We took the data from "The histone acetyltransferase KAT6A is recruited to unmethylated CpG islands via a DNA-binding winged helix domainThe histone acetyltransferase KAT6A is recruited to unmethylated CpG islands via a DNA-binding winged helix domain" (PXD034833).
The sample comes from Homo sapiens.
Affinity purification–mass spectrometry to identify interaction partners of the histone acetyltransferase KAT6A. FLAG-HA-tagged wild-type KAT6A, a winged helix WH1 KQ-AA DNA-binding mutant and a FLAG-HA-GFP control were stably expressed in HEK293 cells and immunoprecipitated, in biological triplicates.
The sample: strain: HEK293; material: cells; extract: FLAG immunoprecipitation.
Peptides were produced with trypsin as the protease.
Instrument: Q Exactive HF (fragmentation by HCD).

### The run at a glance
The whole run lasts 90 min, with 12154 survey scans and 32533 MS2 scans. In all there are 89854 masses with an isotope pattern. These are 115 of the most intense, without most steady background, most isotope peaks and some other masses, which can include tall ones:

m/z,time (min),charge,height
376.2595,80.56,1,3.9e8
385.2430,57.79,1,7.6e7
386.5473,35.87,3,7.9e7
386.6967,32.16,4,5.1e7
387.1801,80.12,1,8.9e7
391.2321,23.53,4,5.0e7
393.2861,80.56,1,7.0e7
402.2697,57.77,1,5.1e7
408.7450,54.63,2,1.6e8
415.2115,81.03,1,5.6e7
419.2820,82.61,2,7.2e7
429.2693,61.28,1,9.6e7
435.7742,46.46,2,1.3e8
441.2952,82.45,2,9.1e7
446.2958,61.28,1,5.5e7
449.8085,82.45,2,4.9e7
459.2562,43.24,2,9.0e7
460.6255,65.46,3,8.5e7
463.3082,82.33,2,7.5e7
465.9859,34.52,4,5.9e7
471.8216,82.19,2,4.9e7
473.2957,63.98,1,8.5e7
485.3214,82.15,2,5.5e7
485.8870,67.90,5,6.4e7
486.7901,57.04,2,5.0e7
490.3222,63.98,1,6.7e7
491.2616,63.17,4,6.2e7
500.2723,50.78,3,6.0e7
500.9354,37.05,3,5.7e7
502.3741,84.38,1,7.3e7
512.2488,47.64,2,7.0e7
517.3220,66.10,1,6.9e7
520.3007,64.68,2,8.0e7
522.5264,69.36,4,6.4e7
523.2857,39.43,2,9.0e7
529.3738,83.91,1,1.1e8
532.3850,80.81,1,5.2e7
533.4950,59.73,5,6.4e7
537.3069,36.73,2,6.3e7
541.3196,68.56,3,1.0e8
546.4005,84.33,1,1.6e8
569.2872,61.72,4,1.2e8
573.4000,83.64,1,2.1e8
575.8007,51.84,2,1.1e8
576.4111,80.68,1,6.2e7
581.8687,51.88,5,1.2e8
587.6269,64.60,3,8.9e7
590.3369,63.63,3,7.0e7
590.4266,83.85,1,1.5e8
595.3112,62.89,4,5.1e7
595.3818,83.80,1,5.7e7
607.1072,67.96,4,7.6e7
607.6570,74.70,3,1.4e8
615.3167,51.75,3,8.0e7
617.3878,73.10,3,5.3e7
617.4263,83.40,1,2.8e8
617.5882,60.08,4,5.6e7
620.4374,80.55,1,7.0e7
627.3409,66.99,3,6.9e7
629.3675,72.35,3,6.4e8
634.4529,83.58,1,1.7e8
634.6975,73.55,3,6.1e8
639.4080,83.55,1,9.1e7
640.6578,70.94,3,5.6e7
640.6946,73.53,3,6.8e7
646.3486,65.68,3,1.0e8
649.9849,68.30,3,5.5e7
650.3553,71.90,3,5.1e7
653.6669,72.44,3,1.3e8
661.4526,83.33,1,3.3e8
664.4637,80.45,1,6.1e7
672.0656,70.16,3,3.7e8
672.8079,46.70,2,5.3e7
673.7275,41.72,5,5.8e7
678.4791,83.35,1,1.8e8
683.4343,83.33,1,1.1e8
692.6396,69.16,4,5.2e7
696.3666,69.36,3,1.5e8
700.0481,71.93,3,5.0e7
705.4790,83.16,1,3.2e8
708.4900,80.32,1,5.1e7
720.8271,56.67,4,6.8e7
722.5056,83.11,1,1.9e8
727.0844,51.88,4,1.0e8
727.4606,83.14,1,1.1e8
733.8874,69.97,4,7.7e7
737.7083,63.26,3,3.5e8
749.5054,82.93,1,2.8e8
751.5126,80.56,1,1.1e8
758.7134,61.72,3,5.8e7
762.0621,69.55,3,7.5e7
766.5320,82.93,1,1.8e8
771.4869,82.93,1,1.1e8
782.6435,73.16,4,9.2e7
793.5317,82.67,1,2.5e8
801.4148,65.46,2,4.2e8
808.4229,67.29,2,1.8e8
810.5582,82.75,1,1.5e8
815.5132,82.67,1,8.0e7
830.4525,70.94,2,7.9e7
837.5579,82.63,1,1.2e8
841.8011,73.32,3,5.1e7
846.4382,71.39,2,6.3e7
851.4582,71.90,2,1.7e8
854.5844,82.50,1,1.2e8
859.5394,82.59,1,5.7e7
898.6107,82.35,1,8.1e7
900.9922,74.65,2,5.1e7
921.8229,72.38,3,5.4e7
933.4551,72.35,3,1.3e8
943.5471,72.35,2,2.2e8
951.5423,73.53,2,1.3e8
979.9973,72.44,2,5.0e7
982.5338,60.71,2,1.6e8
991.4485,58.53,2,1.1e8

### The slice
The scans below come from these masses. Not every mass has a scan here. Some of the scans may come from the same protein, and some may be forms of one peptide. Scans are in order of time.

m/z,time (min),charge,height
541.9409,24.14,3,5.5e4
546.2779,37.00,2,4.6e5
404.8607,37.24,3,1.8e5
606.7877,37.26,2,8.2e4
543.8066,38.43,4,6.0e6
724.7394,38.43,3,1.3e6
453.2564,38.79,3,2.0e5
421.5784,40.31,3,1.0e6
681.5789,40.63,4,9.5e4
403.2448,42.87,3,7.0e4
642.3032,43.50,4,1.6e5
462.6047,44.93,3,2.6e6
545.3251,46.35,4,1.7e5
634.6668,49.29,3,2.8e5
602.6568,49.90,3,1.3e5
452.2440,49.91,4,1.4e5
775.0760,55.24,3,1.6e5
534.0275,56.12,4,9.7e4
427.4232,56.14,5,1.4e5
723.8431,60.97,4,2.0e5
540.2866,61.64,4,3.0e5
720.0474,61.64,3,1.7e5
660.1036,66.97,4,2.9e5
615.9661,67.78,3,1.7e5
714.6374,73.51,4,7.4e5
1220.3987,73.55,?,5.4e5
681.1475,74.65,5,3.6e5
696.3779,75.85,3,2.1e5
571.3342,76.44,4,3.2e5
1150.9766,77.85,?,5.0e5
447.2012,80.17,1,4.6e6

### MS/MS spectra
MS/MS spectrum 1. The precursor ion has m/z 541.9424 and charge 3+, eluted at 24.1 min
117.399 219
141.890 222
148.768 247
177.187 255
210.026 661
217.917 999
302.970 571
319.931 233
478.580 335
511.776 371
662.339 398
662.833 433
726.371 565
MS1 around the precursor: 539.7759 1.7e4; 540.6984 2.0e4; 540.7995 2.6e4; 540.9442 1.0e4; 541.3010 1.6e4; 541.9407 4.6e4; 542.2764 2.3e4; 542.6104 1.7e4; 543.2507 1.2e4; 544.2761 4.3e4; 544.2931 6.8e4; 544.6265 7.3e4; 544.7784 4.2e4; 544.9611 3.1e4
Ions assigned: y8++ = 511.776 | y11++ = 662.339 | y12++ = 726.371
What it could be:
1) TAQVSDERKSYSPR - 0.60
2) none of these - 0.40

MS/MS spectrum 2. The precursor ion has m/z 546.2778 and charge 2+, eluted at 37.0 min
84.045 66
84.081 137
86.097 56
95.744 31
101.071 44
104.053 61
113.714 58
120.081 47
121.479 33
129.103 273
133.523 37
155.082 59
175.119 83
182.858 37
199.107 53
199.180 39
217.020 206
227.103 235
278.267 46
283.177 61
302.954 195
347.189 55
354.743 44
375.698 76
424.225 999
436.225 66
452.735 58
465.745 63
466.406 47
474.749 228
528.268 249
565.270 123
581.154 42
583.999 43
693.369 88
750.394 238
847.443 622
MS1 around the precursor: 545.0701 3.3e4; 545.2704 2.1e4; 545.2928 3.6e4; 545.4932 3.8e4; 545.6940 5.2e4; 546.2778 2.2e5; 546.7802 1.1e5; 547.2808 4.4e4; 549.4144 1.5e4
Ions assigned: E-H2O immonium = 84.045 | K-NH3 immonium = 84.081 | F immonium = 120.081 | int. PG = 155.082 | y1 = 175.119 | int. TP = 199.107 | b2-H2O = 227.103 | int. PGK = 283.177 | y5++ = 347.189 | y6++ = 375.698 | y7++ = 424.225 | y8-H2O++ = 465.745 | y8++ = 474.749 | y4 = 565.270 | y5 = 693.369 | y6 = 750.394 | y7 = 847.443
What it could be:
1) (ac)-TTPGKENFR - 0.99

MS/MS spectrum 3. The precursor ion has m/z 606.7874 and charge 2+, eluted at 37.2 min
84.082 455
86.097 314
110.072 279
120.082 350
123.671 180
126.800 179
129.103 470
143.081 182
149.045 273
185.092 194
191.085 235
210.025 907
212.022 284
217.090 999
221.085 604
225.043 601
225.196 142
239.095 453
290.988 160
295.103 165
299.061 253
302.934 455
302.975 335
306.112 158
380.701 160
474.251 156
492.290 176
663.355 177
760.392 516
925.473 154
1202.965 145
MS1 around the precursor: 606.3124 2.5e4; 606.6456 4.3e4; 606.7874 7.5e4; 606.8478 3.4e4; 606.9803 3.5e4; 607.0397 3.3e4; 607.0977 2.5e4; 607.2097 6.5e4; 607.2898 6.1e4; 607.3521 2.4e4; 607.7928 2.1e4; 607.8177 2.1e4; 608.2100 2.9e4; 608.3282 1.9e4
Ions assigned: K-NH3 immonium = 84.082 | F immonium = 120.082 | a2 = 191.085 | b3 = 306.112 | y7++ = 380.701 | y6 = 663.355 | y7 = 760.392
What it could be:
1) SMSFPTGKSDR - 0.90

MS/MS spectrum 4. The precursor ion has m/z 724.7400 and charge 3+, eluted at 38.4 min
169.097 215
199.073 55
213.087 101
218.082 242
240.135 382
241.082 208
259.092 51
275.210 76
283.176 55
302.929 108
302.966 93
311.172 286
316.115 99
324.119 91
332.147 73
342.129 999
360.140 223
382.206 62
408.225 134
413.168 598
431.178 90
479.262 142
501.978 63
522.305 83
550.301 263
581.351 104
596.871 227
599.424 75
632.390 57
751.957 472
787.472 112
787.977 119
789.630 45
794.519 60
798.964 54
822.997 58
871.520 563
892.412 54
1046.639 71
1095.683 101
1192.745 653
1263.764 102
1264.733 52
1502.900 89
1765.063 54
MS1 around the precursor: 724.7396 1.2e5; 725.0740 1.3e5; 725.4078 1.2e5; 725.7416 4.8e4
Ions assigned: int. AP = 169.097 | int. APA = 240.135 | b2-H2O = 241.082 | b2 = 259.092 | y2 = 275.210 | int. APAA = 311.172 | a3 = 332.147 | b3-H2O = 342.129 | b3 = 360.140 | int. PAAPA = 408.225 | b4-H2O = 413.168 | b4 = 431.178 | int. PAAPAA = 479.262 | y11++ = 596.871 | y5 = 599.424 | y12++ = 632.390 | y15++ = 751.957 | y16++ = 787.472 | y16++ M+1 = 787.977 | y17++ = 822.997 | y18++ = 871.520 | y10 = 1095.683 | y11 = 1192.745 | y12 = 1263.764 | y15 = 1502.900
What it could be:
1) (ac)-SETAPAAPAAAPPAEKAPVKKK - 0.99

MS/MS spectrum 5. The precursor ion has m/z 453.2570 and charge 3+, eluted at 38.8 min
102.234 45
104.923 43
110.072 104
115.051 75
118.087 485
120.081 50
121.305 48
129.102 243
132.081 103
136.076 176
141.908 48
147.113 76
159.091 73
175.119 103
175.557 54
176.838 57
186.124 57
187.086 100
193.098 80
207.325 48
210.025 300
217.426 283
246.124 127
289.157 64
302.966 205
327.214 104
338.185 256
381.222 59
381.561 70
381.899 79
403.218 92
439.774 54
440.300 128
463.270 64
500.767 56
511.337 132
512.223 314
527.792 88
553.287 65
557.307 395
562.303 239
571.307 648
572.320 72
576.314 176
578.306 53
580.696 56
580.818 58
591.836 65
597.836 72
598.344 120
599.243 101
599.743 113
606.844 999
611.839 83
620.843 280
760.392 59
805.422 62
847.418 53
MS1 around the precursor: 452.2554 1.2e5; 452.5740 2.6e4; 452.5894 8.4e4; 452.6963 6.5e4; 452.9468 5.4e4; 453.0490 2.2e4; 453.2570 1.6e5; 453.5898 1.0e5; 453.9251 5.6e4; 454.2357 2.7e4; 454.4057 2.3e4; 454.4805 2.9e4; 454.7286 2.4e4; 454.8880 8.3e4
Ions assigned: y1 = 118.087 | b3 = 327.214 | b4 = 440.300 | b9++ = 463.270 | b5 = 511.337 | b10++ = 527.792 | y11-NH3++ = 557.307 | b11-H2O++ = 562.303 | b11++ = 571.307 | b12-H2O++ = 611.839 | b12++ = 620.843 | y7 = 760.392 | y8 = 847.418
What it could be:
1) RAVLASGNRESVV - 0.99

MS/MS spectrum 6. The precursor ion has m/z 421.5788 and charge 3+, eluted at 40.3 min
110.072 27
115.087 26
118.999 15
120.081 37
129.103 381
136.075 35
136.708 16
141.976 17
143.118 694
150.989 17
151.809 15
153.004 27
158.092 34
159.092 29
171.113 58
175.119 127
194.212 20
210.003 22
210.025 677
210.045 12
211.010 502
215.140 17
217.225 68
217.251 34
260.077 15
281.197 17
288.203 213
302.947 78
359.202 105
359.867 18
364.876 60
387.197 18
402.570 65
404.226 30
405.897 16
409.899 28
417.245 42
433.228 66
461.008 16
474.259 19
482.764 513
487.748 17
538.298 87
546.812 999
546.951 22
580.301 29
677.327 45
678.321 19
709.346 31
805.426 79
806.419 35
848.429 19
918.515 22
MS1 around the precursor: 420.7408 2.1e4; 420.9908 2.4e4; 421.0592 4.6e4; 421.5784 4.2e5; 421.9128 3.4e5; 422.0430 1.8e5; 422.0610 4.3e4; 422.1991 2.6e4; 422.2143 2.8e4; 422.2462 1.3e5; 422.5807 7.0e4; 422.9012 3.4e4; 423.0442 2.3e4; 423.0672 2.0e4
Ions assigned: Y immonium = 136.075 | a2 = 143.118 | y1-NH3 = 158.092 | b2 = 171.113 | y1 = 175.119 | b3-H2O = 281.197 | y2 = 288.203 | y8+++ = 364.876 | y9+++ = 402.570 | y3 = 417.245 | y6++ = 433.228 | y7++ = 482.764 | y8-NH3++ = 538.298 | y8++ = 546.812 | y4 = 580.301 | y5 = 709.346 | y6-NH3 = 848.429
What it could be:
1) GLKVREYELR - 0.99

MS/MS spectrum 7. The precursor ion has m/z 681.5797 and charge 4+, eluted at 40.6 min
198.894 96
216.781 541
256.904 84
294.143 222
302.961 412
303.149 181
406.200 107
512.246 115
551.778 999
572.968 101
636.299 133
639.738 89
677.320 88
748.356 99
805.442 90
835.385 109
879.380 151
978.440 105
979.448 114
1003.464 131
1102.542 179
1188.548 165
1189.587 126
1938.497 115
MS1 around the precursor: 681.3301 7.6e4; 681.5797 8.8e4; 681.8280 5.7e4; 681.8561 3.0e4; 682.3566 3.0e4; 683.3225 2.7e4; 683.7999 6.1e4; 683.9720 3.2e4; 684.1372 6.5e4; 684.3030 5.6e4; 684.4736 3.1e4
Ions assigned: b5-H2O++ = 294.143 | b5++ = 303.149 | y4 = 406.200 | b13+++ = 512.246 | y6 = 636.299 | y8 = 879.380 | y9 = 978.440 | y9 M+1 = 979.448 | b9-NH3 = 1003.464
What it could be:
1) RSHHSISSQTFEHPLVNETEGSSR isolated at M+1 - 0.90

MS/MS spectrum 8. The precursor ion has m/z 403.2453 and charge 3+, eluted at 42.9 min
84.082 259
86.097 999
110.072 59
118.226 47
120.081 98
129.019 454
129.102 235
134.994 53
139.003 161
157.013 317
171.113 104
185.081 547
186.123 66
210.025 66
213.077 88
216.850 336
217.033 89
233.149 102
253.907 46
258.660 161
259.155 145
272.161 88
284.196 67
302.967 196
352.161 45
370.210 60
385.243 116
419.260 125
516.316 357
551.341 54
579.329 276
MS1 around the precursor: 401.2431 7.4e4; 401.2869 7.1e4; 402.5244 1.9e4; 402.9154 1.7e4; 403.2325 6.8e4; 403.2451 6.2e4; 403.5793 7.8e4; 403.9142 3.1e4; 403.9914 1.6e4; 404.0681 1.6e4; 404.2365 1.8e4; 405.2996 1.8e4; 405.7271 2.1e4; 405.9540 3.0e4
Ions assigned: K-NH3 immonium = 84.082 | L/I immonium = 86.097 | F immonium = 120.081 | y1-H2O = 129.102 | y5++ = 258.660 | int. PSGK = 370.210 | y4 = 419.260 | y5 = 516.316 | b5 = 579.329
What it could be:
1) KFFGVIPSGKK - 0.90

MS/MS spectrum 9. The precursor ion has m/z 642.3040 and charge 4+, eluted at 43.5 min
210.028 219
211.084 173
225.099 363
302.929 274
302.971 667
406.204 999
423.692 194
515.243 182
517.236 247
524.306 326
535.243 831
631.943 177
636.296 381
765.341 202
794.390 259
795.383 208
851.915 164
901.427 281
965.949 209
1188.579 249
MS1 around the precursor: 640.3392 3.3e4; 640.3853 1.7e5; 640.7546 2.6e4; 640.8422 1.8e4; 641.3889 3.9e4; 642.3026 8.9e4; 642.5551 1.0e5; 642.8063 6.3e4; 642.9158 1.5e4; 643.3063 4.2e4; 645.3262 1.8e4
Ions assigned: b2 = 225.099 | y4 = 406.204 | b8-H2O++ = 423.692 | y5-H2O = 517.236 | y5 = 535.243 | y6 = 636.296 | y7 = 765.341 | y15++ = 851.915 | b16++ = 901.427 | b17++ = 965.949 | y11 = 1188.579
What it could be:
1) SHHSISSQTFEHPLVNETEGSSR - 0.90

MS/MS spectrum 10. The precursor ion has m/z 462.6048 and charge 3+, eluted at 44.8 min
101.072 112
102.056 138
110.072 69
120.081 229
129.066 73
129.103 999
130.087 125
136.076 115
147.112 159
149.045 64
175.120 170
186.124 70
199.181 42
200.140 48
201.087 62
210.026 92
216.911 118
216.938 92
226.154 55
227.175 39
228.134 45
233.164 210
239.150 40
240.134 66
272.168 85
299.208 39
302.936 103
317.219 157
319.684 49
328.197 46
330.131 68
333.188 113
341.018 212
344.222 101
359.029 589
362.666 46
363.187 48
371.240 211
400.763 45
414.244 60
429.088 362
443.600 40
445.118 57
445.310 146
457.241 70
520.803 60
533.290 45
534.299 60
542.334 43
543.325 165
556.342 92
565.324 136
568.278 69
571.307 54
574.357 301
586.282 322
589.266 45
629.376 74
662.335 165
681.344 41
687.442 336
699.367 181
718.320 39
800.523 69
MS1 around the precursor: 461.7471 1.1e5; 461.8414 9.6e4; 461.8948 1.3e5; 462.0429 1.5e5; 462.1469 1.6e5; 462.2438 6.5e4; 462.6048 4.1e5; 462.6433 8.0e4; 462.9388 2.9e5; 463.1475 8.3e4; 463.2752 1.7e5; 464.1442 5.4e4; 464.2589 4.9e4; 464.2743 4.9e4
Ions assigned: a2 = 101.072 | E immonium = 102.056 | b2 = 129.066 | y1-H2O = 129.103 | y1-NH3 = 130.087 | y1 = 147.112 | b3-H2O = 239.150 | b3-NH3 = 240.134 | y3-H2O = 299.208 | y3 = 317.219 | b4 = 328.197 | int. AEE = 330.131 | y6++ = 344.222 | y7++ = 400.763 | y12+++ = 443.600 | y4 = 445.310 | b5 = 457.241 | y9-H2O++ = 520.803 | y5-H2O = 556.342 | y10++ = 565.324 | b6-H2O = 568.278 | y5 = 574.357 | b6 = 586.282 | y11++ = 629.376 | b7-H2O = 681.344 | y6 = 687.442 | b7 = 699.367 | y7 = 800.523
What it could be:
1) GAKAEEILEKGLK - 0.99

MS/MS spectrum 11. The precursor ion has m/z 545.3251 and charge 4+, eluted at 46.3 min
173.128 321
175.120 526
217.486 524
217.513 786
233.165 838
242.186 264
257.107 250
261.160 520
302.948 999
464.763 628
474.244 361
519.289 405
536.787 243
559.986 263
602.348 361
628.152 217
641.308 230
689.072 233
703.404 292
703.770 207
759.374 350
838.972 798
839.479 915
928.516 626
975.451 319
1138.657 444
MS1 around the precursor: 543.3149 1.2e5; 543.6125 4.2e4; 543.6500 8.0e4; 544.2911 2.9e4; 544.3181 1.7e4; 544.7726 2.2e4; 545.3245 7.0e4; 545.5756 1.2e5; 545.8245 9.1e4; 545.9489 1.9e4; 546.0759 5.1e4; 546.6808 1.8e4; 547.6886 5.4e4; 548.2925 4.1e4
Ions assigned: y1 = 175.120 | a2 = 233.165 | int. IK = 242.186 | b2 = 261.160 | y8++ = 464.763 | y4 = 519.289 | y16+++ = 602.348 | y18+++ = 689.072 | y6 = 703.404 | y15++ = 838.972 | y15++ M+1 = 839.479 | y8 = 928.516 | y10 = 1138.657
What it could be:
1) IFIKPNAQKPLPQALSKER - 0.99

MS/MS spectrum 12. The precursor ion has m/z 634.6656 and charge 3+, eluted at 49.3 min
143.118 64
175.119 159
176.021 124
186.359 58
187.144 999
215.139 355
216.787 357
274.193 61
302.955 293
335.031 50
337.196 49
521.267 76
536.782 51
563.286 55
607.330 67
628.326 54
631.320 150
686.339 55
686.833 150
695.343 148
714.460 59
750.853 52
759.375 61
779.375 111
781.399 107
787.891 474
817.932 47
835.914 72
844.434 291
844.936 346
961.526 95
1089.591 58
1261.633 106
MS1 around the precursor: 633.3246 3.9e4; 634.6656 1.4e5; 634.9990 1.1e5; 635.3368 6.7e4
Ions assigned: y1 = 175.119 | a2 = 187.144 | b2 = 215.139 | y9-NH3++ = 536.782 | y15+++ = 563.286 | y11++ = 631.320 | y12-H2O++ = 686.339 | y12-NH3++ = 686.833 | y12++ = 695.343 | y6 = 714.460 | y13++ = 759.375 | y14-NH3++ = 779.375 | y14++ = 787.891 | y15-NH3++ = 835.914 | y15++ = 844.434 | y15++ M+1 = 844.936 | y8 = 961.526 | y9 = 1089.591 | y11 = 1261.633
What it could be:
1) TIIGQQGDQSC(cam)ANKLLR - 0.99

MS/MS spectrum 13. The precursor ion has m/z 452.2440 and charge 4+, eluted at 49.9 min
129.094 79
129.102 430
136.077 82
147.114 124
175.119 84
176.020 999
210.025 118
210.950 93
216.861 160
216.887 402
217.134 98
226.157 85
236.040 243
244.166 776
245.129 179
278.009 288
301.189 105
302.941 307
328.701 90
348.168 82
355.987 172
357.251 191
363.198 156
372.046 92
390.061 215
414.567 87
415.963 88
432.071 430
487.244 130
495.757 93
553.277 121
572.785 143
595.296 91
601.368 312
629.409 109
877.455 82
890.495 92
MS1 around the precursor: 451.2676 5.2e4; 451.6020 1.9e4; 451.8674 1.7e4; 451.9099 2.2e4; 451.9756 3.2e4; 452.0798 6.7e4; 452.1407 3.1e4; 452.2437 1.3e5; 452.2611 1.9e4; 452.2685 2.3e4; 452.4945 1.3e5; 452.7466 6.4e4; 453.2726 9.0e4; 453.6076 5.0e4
Ions assigned: y1-H2O = 129.102 | y1 = 147.114 | y2-H2O = 226.157 | y2 = 244.166 | y5++ = 301.189 | b5-H2O++ = 328.701 | y3 = 357.251 | b8-NH3++ = 487.244 | b8++ = 495.757 | y5 = 601.368
What it could be:
1) FREKIDNSNTPFLPK - 0.90

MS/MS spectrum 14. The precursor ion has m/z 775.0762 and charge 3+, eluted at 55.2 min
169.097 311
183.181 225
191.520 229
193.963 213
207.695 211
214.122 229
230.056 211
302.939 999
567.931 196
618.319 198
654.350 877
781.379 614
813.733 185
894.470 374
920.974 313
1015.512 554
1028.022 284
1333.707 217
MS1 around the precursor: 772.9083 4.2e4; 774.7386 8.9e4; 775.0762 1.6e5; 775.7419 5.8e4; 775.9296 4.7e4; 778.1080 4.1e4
Ions assigned: b2 = 169.097 | y5 = 618.319 | y11++ = 654.350 | y6 = 781.379 | y7 = 894.470 | b10 = 1015.512 | y18++ = 1028.022
What it could be:
1) APVSQAAKFDPSTKIYEISNR isolated at M+1 - 0.90

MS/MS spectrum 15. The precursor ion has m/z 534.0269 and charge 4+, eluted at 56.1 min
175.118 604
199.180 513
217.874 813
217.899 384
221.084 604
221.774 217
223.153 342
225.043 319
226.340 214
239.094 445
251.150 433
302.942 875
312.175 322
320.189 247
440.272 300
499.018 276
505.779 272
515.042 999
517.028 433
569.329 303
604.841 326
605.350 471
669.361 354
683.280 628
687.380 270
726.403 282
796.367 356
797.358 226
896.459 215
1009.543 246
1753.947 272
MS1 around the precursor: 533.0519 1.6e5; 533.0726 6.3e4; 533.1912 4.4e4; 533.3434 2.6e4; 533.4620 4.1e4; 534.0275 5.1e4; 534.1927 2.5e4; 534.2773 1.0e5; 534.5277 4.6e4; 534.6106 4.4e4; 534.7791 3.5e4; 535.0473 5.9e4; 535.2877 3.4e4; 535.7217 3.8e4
Ions assigned: y1 = 175.118 | a2 = 223.153 | b2 = 251.150 | y2 = 312.175 | y5++ = 320.189 | y3 = 440.272 | y9++ = 569.329 | y10++ = 604.841 | y11++ = 669.361 | b6 = 683.280 | b7 = 796.367 | y7 = 896.459 | y8 = 1009.543
What it could be:
1) HLDMADLEAKLQEAQKHR - 0.99

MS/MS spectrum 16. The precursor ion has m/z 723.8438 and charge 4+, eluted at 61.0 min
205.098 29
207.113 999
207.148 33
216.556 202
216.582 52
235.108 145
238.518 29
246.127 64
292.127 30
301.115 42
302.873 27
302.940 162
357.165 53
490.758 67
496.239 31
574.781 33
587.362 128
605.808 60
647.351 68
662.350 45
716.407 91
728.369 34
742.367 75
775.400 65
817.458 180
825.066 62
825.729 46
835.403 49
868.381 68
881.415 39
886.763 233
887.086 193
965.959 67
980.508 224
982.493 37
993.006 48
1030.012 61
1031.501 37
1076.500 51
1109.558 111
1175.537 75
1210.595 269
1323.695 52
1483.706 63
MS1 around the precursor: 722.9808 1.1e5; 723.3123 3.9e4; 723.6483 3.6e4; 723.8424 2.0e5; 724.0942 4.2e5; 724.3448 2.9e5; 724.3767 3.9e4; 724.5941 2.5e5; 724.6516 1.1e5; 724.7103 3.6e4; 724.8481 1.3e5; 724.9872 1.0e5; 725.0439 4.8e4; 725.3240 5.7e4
Ions assigned: int. FG = 205.098 | a2 = 207.113 | b2 = 235.108 | b3 = 292.127 | int. GEN = 301.115 | y8++ = 490.758 | y5 = 587.362 | y10++ = 605.808 | y11++ = 662.350 | y6 = 716.407 | y12++ = 742.367 | y7 = 817.458 | y14++ = 835.403 | y23+++ = 886.763 | y16++ = 965.959 | y8 = 980.508 | y17++ = 1030.012 | y9 = 1109.558 | y10 = 1210.595 | y11 = 1323.695 | y12 = 1483.706
What it could be:
1) SFGENDALKTC(cam)SVC(cam)ITEYTEGNKLR - 0.99

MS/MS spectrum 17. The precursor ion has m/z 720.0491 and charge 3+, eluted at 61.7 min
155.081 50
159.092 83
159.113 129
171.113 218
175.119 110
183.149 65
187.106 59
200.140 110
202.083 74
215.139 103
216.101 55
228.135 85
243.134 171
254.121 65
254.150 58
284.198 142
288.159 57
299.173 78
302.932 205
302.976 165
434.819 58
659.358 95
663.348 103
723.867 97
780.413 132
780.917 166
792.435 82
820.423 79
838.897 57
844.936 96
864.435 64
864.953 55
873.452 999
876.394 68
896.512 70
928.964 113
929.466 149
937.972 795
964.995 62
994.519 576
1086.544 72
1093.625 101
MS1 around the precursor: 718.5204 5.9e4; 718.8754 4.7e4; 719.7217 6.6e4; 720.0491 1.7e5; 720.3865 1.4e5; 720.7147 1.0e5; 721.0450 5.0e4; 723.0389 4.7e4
Ions assigned: W immonium = 159.092 | b2 = 171.113 | y1 = 175.119 | int. LE-CO = 215.139 | int. LE = 243.134 | b3 = 284.198 | y12++ = 659.358 | y18+++ = 663.348 | y13++ = 723.867 | y14++ = 780.413 | y14++ M+1 = 780.917 | b16++ = 820.423 | y15++ = 844.936 | y16-H2O++ = 864.435 | y16-NH3++ = 864.953 | y16++ = 873.452 | y17-H2O++ = 928.964 | y17-NH3++ = 929.466 | y17++ = 937.972 | y18++ = 994.519
What it could be:
1) GILEGELEGIRGAGTWKSER - 0.90

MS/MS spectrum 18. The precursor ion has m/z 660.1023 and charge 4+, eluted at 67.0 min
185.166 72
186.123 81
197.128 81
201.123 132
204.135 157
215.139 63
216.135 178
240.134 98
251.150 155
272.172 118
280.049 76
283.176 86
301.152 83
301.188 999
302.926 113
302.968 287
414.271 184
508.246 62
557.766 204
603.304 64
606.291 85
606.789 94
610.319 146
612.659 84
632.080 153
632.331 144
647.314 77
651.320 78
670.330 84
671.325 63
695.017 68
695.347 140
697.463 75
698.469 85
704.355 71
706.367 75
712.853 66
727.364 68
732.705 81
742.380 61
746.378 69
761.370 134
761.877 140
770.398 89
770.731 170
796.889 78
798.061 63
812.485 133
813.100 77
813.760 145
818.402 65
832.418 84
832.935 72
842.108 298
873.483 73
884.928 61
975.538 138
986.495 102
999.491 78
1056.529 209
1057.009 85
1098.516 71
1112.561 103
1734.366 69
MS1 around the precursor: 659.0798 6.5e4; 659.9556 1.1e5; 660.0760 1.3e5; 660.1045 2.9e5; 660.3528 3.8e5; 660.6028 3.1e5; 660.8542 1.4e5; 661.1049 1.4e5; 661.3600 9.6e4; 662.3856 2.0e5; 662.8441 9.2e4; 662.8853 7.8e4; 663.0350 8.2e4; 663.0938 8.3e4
Ions assigned: y2-H2O = 186.123 | b2 = 201.123 | y2 = 204.135 | y3-H2O = 283.176 | y3 = 301.188 | y4 = 414.271 | b9-NH3++ = 557.766 | b11-NH3++ = 695.347 | y7 = 697.463 | b17+++ = 704.355 | y19+++ = 770.398 | y19+++ M+1 = 770.731 | y8 = 812.485 | y20+++ = 813.100 | y21+++ = 842.108 | y9 = 975.538 | b16++ = 999.491 | b18++ = 1112.561
What it could be:
1) ISKEEAMRWFQQKYDGIILPGK - 0.99

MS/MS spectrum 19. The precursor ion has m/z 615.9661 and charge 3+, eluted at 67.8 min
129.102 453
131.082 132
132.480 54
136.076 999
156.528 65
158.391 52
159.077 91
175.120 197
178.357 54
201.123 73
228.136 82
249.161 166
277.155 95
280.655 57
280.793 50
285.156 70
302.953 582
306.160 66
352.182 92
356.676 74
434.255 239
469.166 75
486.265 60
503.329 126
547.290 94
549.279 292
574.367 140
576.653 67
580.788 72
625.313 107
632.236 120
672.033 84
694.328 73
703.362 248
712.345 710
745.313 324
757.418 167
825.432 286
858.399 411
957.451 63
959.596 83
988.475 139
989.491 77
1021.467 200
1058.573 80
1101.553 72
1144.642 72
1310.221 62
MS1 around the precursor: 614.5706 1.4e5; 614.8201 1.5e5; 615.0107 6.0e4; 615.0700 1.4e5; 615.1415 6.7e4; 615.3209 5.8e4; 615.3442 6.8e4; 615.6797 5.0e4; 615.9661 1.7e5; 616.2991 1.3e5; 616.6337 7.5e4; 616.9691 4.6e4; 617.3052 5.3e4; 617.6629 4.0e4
Ions assigned: Y immonium = 136.076 | y1 = 175.120 | int. YL-CO = 249.161 | int. YL = 277.155 | y2 = 306.160 | y5++ = 356.676 | y3 = 434.255 | b4 = 469.166 | y4 = 549.279 | b5 = 632.236 | y5-H2O = 694.328 | y5 = 712.345 | b6 = 745.313 | y6 = 825.432 | b7 = 858.399 | y7 = 988.475 | b8 = 1021.467
What it could be:
1) DDTHYLLYIYDKMR - 0.99

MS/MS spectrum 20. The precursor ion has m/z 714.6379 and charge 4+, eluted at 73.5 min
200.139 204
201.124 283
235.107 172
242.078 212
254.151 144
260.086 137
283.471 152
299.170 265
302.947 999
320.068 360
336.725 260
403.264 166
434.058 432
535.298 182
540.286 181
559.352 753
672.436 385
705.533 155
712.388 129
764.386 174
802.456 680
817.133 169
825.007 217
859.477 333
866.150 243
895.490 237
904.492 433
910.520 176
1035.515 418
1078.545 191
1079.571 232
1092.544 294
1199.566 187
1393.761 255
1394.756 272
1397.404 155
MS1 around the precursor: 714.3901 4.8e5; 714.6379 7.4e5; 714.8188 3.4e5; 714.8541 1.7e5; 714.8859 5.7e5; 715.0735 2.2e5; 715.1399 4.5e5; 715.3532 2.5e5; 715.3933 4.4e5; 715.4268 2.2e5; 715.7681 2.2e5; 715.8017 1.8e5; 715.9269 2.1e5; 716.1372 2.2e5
Ions assigned: y2-H2O = 200.139 | y2-NH3 = 201.124 | b3-H2O = 242.078 | b3 = 260.086 | int. LAGG = 299.170 | y7++ = 336.725 | y4 = 403.264 | y6 = 559.352 | y7 = 672.436
What it could be:
1) GSDFDC(cam)ELRLLIHQSLAGGIIGVKGAK isolated at M+1 - 0.60
2) none of these - 0.40

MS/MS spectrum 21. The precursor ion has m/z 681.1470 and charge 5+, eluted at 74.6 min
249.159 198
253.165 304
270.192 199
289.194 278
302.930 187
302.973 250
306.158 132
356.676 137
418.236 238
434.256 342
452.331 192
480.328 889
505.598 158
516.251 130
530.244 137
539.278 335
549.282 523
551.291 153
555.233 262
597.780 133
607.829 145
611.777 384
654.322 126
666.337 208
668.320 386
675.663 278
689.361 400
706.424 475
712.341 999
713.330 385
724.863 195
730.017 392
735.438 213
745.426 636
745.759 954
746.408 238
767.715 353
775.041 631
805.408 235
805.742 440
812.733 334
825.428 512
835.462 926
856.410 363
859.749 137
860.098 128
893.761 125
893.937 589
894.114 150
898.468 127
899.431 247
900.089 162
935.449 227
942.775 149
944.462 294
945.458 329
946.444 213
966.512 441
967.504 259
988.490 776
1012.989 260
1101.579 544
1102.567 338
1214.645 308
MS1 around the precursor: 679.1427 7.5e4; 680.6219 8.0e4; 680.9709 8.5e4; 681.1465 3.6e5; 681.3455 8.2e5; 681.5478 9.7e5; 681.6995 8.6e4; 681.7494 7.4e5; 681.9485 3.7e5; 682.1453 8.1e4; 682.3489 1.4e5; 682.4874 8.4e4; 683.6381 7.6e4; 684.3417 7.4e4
Compared with scan 19, this peptide measures about 1555.82 Da heavier. The peaks in common include that scan's y2, y3, y4, y5, y5++, y6 and y7.
Ions assigned: b2-NH3 = 253.165 | b2 = 270.192 | b5++ = 289.194 | y2 = 306.158 | y5++ = 356.676 | b7++ = 418.236 | y3 = 434.256 | a4 = 452.331 | b4 = 480.328 | y11+++ = 505.598 | y12+++ = 539.278 | y4 = 549.282 | y8++ = 551.291 | y9++ = 607.829 | b17+++ = 675.663 | y10++ = 689.361 | b6 = 706.424 | y5 = 712.341 | b18+++ = 730.017 | b19+++ = 767.715 | y18+++ = 775.041 | b20+++ = 805.408 | b20+++ M+1 = 805.742 | y19+++ = 812.733 | y6 = 825.428 | b7 = 835.462 | y20+++ = 856.410 | b21+++ = 859.749 | b15++ = 893.937 | y21+++ = 899.431 | b16-H2O++ = 935.449 | b16++ = 944.462 | b8 = 966.512 | y7 = 988.490 | b17++ = 1012.989 | y8 = 1101.579 | y9 = 1214.645
What it could be:
1) IRPLPEEMLSYARDDTHYLLYIYDKMR - 0.99

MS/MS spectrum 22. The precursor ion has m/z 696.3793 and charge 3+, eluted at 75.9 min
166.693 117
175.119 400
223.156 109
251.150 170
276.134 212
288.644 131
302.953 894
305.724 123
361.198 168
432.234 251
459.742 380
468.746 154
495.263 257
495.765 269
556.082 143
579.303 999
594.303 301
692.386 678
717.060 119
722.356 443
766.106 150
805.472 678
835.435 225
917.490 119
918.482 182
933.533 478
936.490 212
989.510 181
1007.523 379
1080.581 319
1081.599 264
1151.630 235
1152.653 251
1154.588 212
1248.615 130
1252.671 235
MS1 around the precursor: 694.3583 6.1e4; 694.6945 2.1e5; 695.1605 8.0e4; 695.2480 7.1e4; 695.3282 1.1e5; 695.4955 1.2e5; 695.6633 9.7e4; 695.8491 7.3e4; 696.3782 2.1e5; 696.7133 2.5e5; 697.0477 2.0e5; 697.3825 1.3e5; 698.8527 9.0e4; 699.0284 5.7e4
Ions assigned: y1 = 175.119 | a2 = 223.156 | b2 = 251.150 | int. FQ = 276.134 | b5-H2O++ = 288.644 | y2 = 361.198 | y3 = 432.234 | b8-H2O++ = 459.742 | b8++ = 468.746 | b9-H2O++ = 495.263 | b9-H2O++ M+1 = 495.765 | y4 = 579.303 | b5 = 594.303 | y5 = 692.386 | b6 = 722.356 | y6 = 805.472 | b7 = 835.435 | b8-H2O = 918.482 | y7 = 933.533 | b8 = 936.490 | b9-H2O = 989.510 | b9 = 1007.523 | y8 = 1080.581 | y9 = 1151.630 | b10 = 1154.588 | y10 = 1252.671
What it could be:
1) HLNTQQLTAFQLLFAWR - 0.99

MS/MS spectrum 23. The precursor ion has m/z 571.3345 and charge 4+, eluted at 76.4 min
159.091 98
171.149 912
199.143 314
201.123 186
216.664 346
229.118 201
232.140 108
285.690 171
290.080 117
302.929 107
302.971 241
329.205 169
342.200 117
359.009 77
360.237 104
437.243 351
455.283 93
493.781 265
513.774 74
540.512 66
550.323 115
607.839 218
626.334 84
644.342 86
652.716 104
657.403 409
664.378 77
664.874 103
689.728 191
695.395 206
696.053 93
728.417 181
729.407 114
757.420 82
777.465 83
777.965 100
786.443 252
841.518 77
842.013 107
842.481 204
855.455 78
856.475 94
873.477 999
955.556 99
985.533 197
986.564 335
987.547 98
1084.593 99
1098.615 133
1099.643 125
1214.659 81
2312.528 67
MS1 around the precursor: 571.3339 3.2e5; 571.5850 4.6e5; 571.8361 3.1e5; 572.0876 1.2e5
Ions assigned: a2 = 171.149 | b2 = 199.143 | int. IS = 201.123 | int. VE = 229.118 | y2 = 232.140 | y5++ = 285.690 | int. EC(cam) = 290.080 | y6++ = 329.205 | int. ILD = 342.200 | y3 = 360.237 | y8++ = 437.243 | int. IILD = 455.283 | y9++ = 493.781 | y10++ = 550.323 | y11++ = 607.839 | y6 = 657.403 | y12++ = 664.378 | y12++ M+1 = 664.874 | y18+++ = 695.395 | y19+++ = 728.417 | b6 = 729.407 | y14++ = 777.465 | y14++ M+1 = 777.965 | y7 = 786.443 | y15++ = 841.518 | y15++ M+1 = 842.013 | b7 = 842.481 | y8-H2O = 855.455 | y8 = 873.477 | b8 = 955.556 | y9 = 986.564 | y10 = 1099.643 | y11 = 1214.659
What it could be:
1) VVEC(cam)IKIILDLISESPIKGR - 0.99

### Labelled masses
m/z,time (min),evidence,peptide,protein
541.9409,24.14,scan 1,TAQVSDERKSYSPR (uncertain),"RFC1, if the peptide is right"
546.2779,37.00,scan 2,(ac)-TTPGKENFR,KPNA1
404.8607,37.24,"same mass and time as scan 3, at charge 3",SMSFPTGKSDR,EXOSC10
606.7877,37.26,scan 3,SMSFPTGKSDR,EXOSC10
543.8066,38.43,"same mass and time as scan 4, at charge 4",(ac)-SETAPAAPAAAPPAEKAPVKKK,H1-2
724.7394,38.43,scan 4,(ac)-SETAPAAPAAAPPAEKAPVKKK,H1-2
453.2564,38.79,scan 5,RAVLASGNRESVV,RLIM
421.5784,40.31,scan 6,GLKVREYELR,RPL11
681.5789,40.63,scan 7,RSHHSISSQTFEHPLVNETEGSSR isolated at M+1,RLIM
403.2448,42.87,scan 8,KFFGVIPSGKK,RFC1
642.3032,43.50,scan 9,SHHSISSQTFEHPLVNETEGSSR,RLIM
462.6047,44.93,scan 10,GAKAEEILEKGLK,RPL11
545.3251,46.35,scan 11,IFIKPNAQKPLPQALSKER,EXOSC10
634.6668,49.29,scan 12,TIIGQQGDQSC(cam)ANKLLR,RFC1
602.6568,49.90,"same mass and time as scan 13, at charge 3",FREKIDNSNTPFLPK,EXOSC10
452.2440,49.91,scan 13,FREKIDNSNTPFLPK,EXOSC10
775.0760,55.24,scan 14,APVSQAAKFDPSTKIYEISNR isolated at M+1,EXOSC10
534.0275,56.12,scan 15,HLDMADLEAKLQEAQKHR,GCAT
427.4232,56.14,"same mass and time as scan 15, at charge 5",HLDMADLEAKLQEAQKHR,GCAT
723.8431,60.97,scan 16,SFGENDALKTC(cam)SVC(cam)ITEYTEGNKLR,RLIM
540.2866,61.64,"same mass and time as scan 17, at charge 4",GILEGELEGIRGAGTWKSER,GCAT
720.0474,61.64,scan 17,GILEGELEGIRGAGTWKSER,GCAT
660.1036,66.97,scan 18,ISKEEAMRWFQQKYDGIILPGK,RPL11
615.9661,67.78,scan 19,DDTHYLLYIYDKMR,EXOSC10
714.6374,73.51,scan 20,GSDFDC(cam)ELRLLIHQSLAGGIIGVKGAK isolated at M+1 (uncertain),"HNRNPK, if the peptide is right"
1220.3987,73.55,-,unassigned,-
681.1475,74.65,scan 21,IRPLPEEMLSYARDDTHYLLYIYDKMR,EXOSC10
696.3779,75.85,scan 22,HLNTQQLTAFQLLFAWR,EXOSC10
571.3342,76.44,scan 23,VVEC(cam)IKIILDLISESPIKGR,HNRNPK
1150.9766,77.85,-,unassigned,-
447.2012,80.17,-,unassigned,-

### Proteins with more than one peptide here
- Scans 3, 11, 13, 14, 19, 21 and 22: 7 peptides of Exosome complex component 10 (EXOSC10, Q01780). These scans cover residues 187-220, 426-452, 501-517, 703-723 and 866-876 of its 885 residues.
- Scans 5, 7, 9 and 16: 4 peptides of E3 ubiquitin-protein ligase RLIM (RLIM, Q9NVW2). These scans cover residues 241-264, 560-584 and 612-624 of its 624 residues.
- Scans 6, 10 and 18: 3 peptides of Large ribosomal subunit protein uL5 (RPL11, P62913). These scans cover residues 76-95 and 157-178 of its 178 residues.
- Scans 8 and 12: 2 peptides of Replication factor C subunit 1 (RFC1, P35251). These scans cover residues 5-15 and 597-613 of its 1148 residues. Scan 1 may belong here too.
- Scans 15 and 17: 2 peptides of 2-amino-3-ketobutyrate coenzyme A ligase, mitochondrial (GCAT, O75600). These scans cover residues 29-48 and 178-195 of its 419 residues.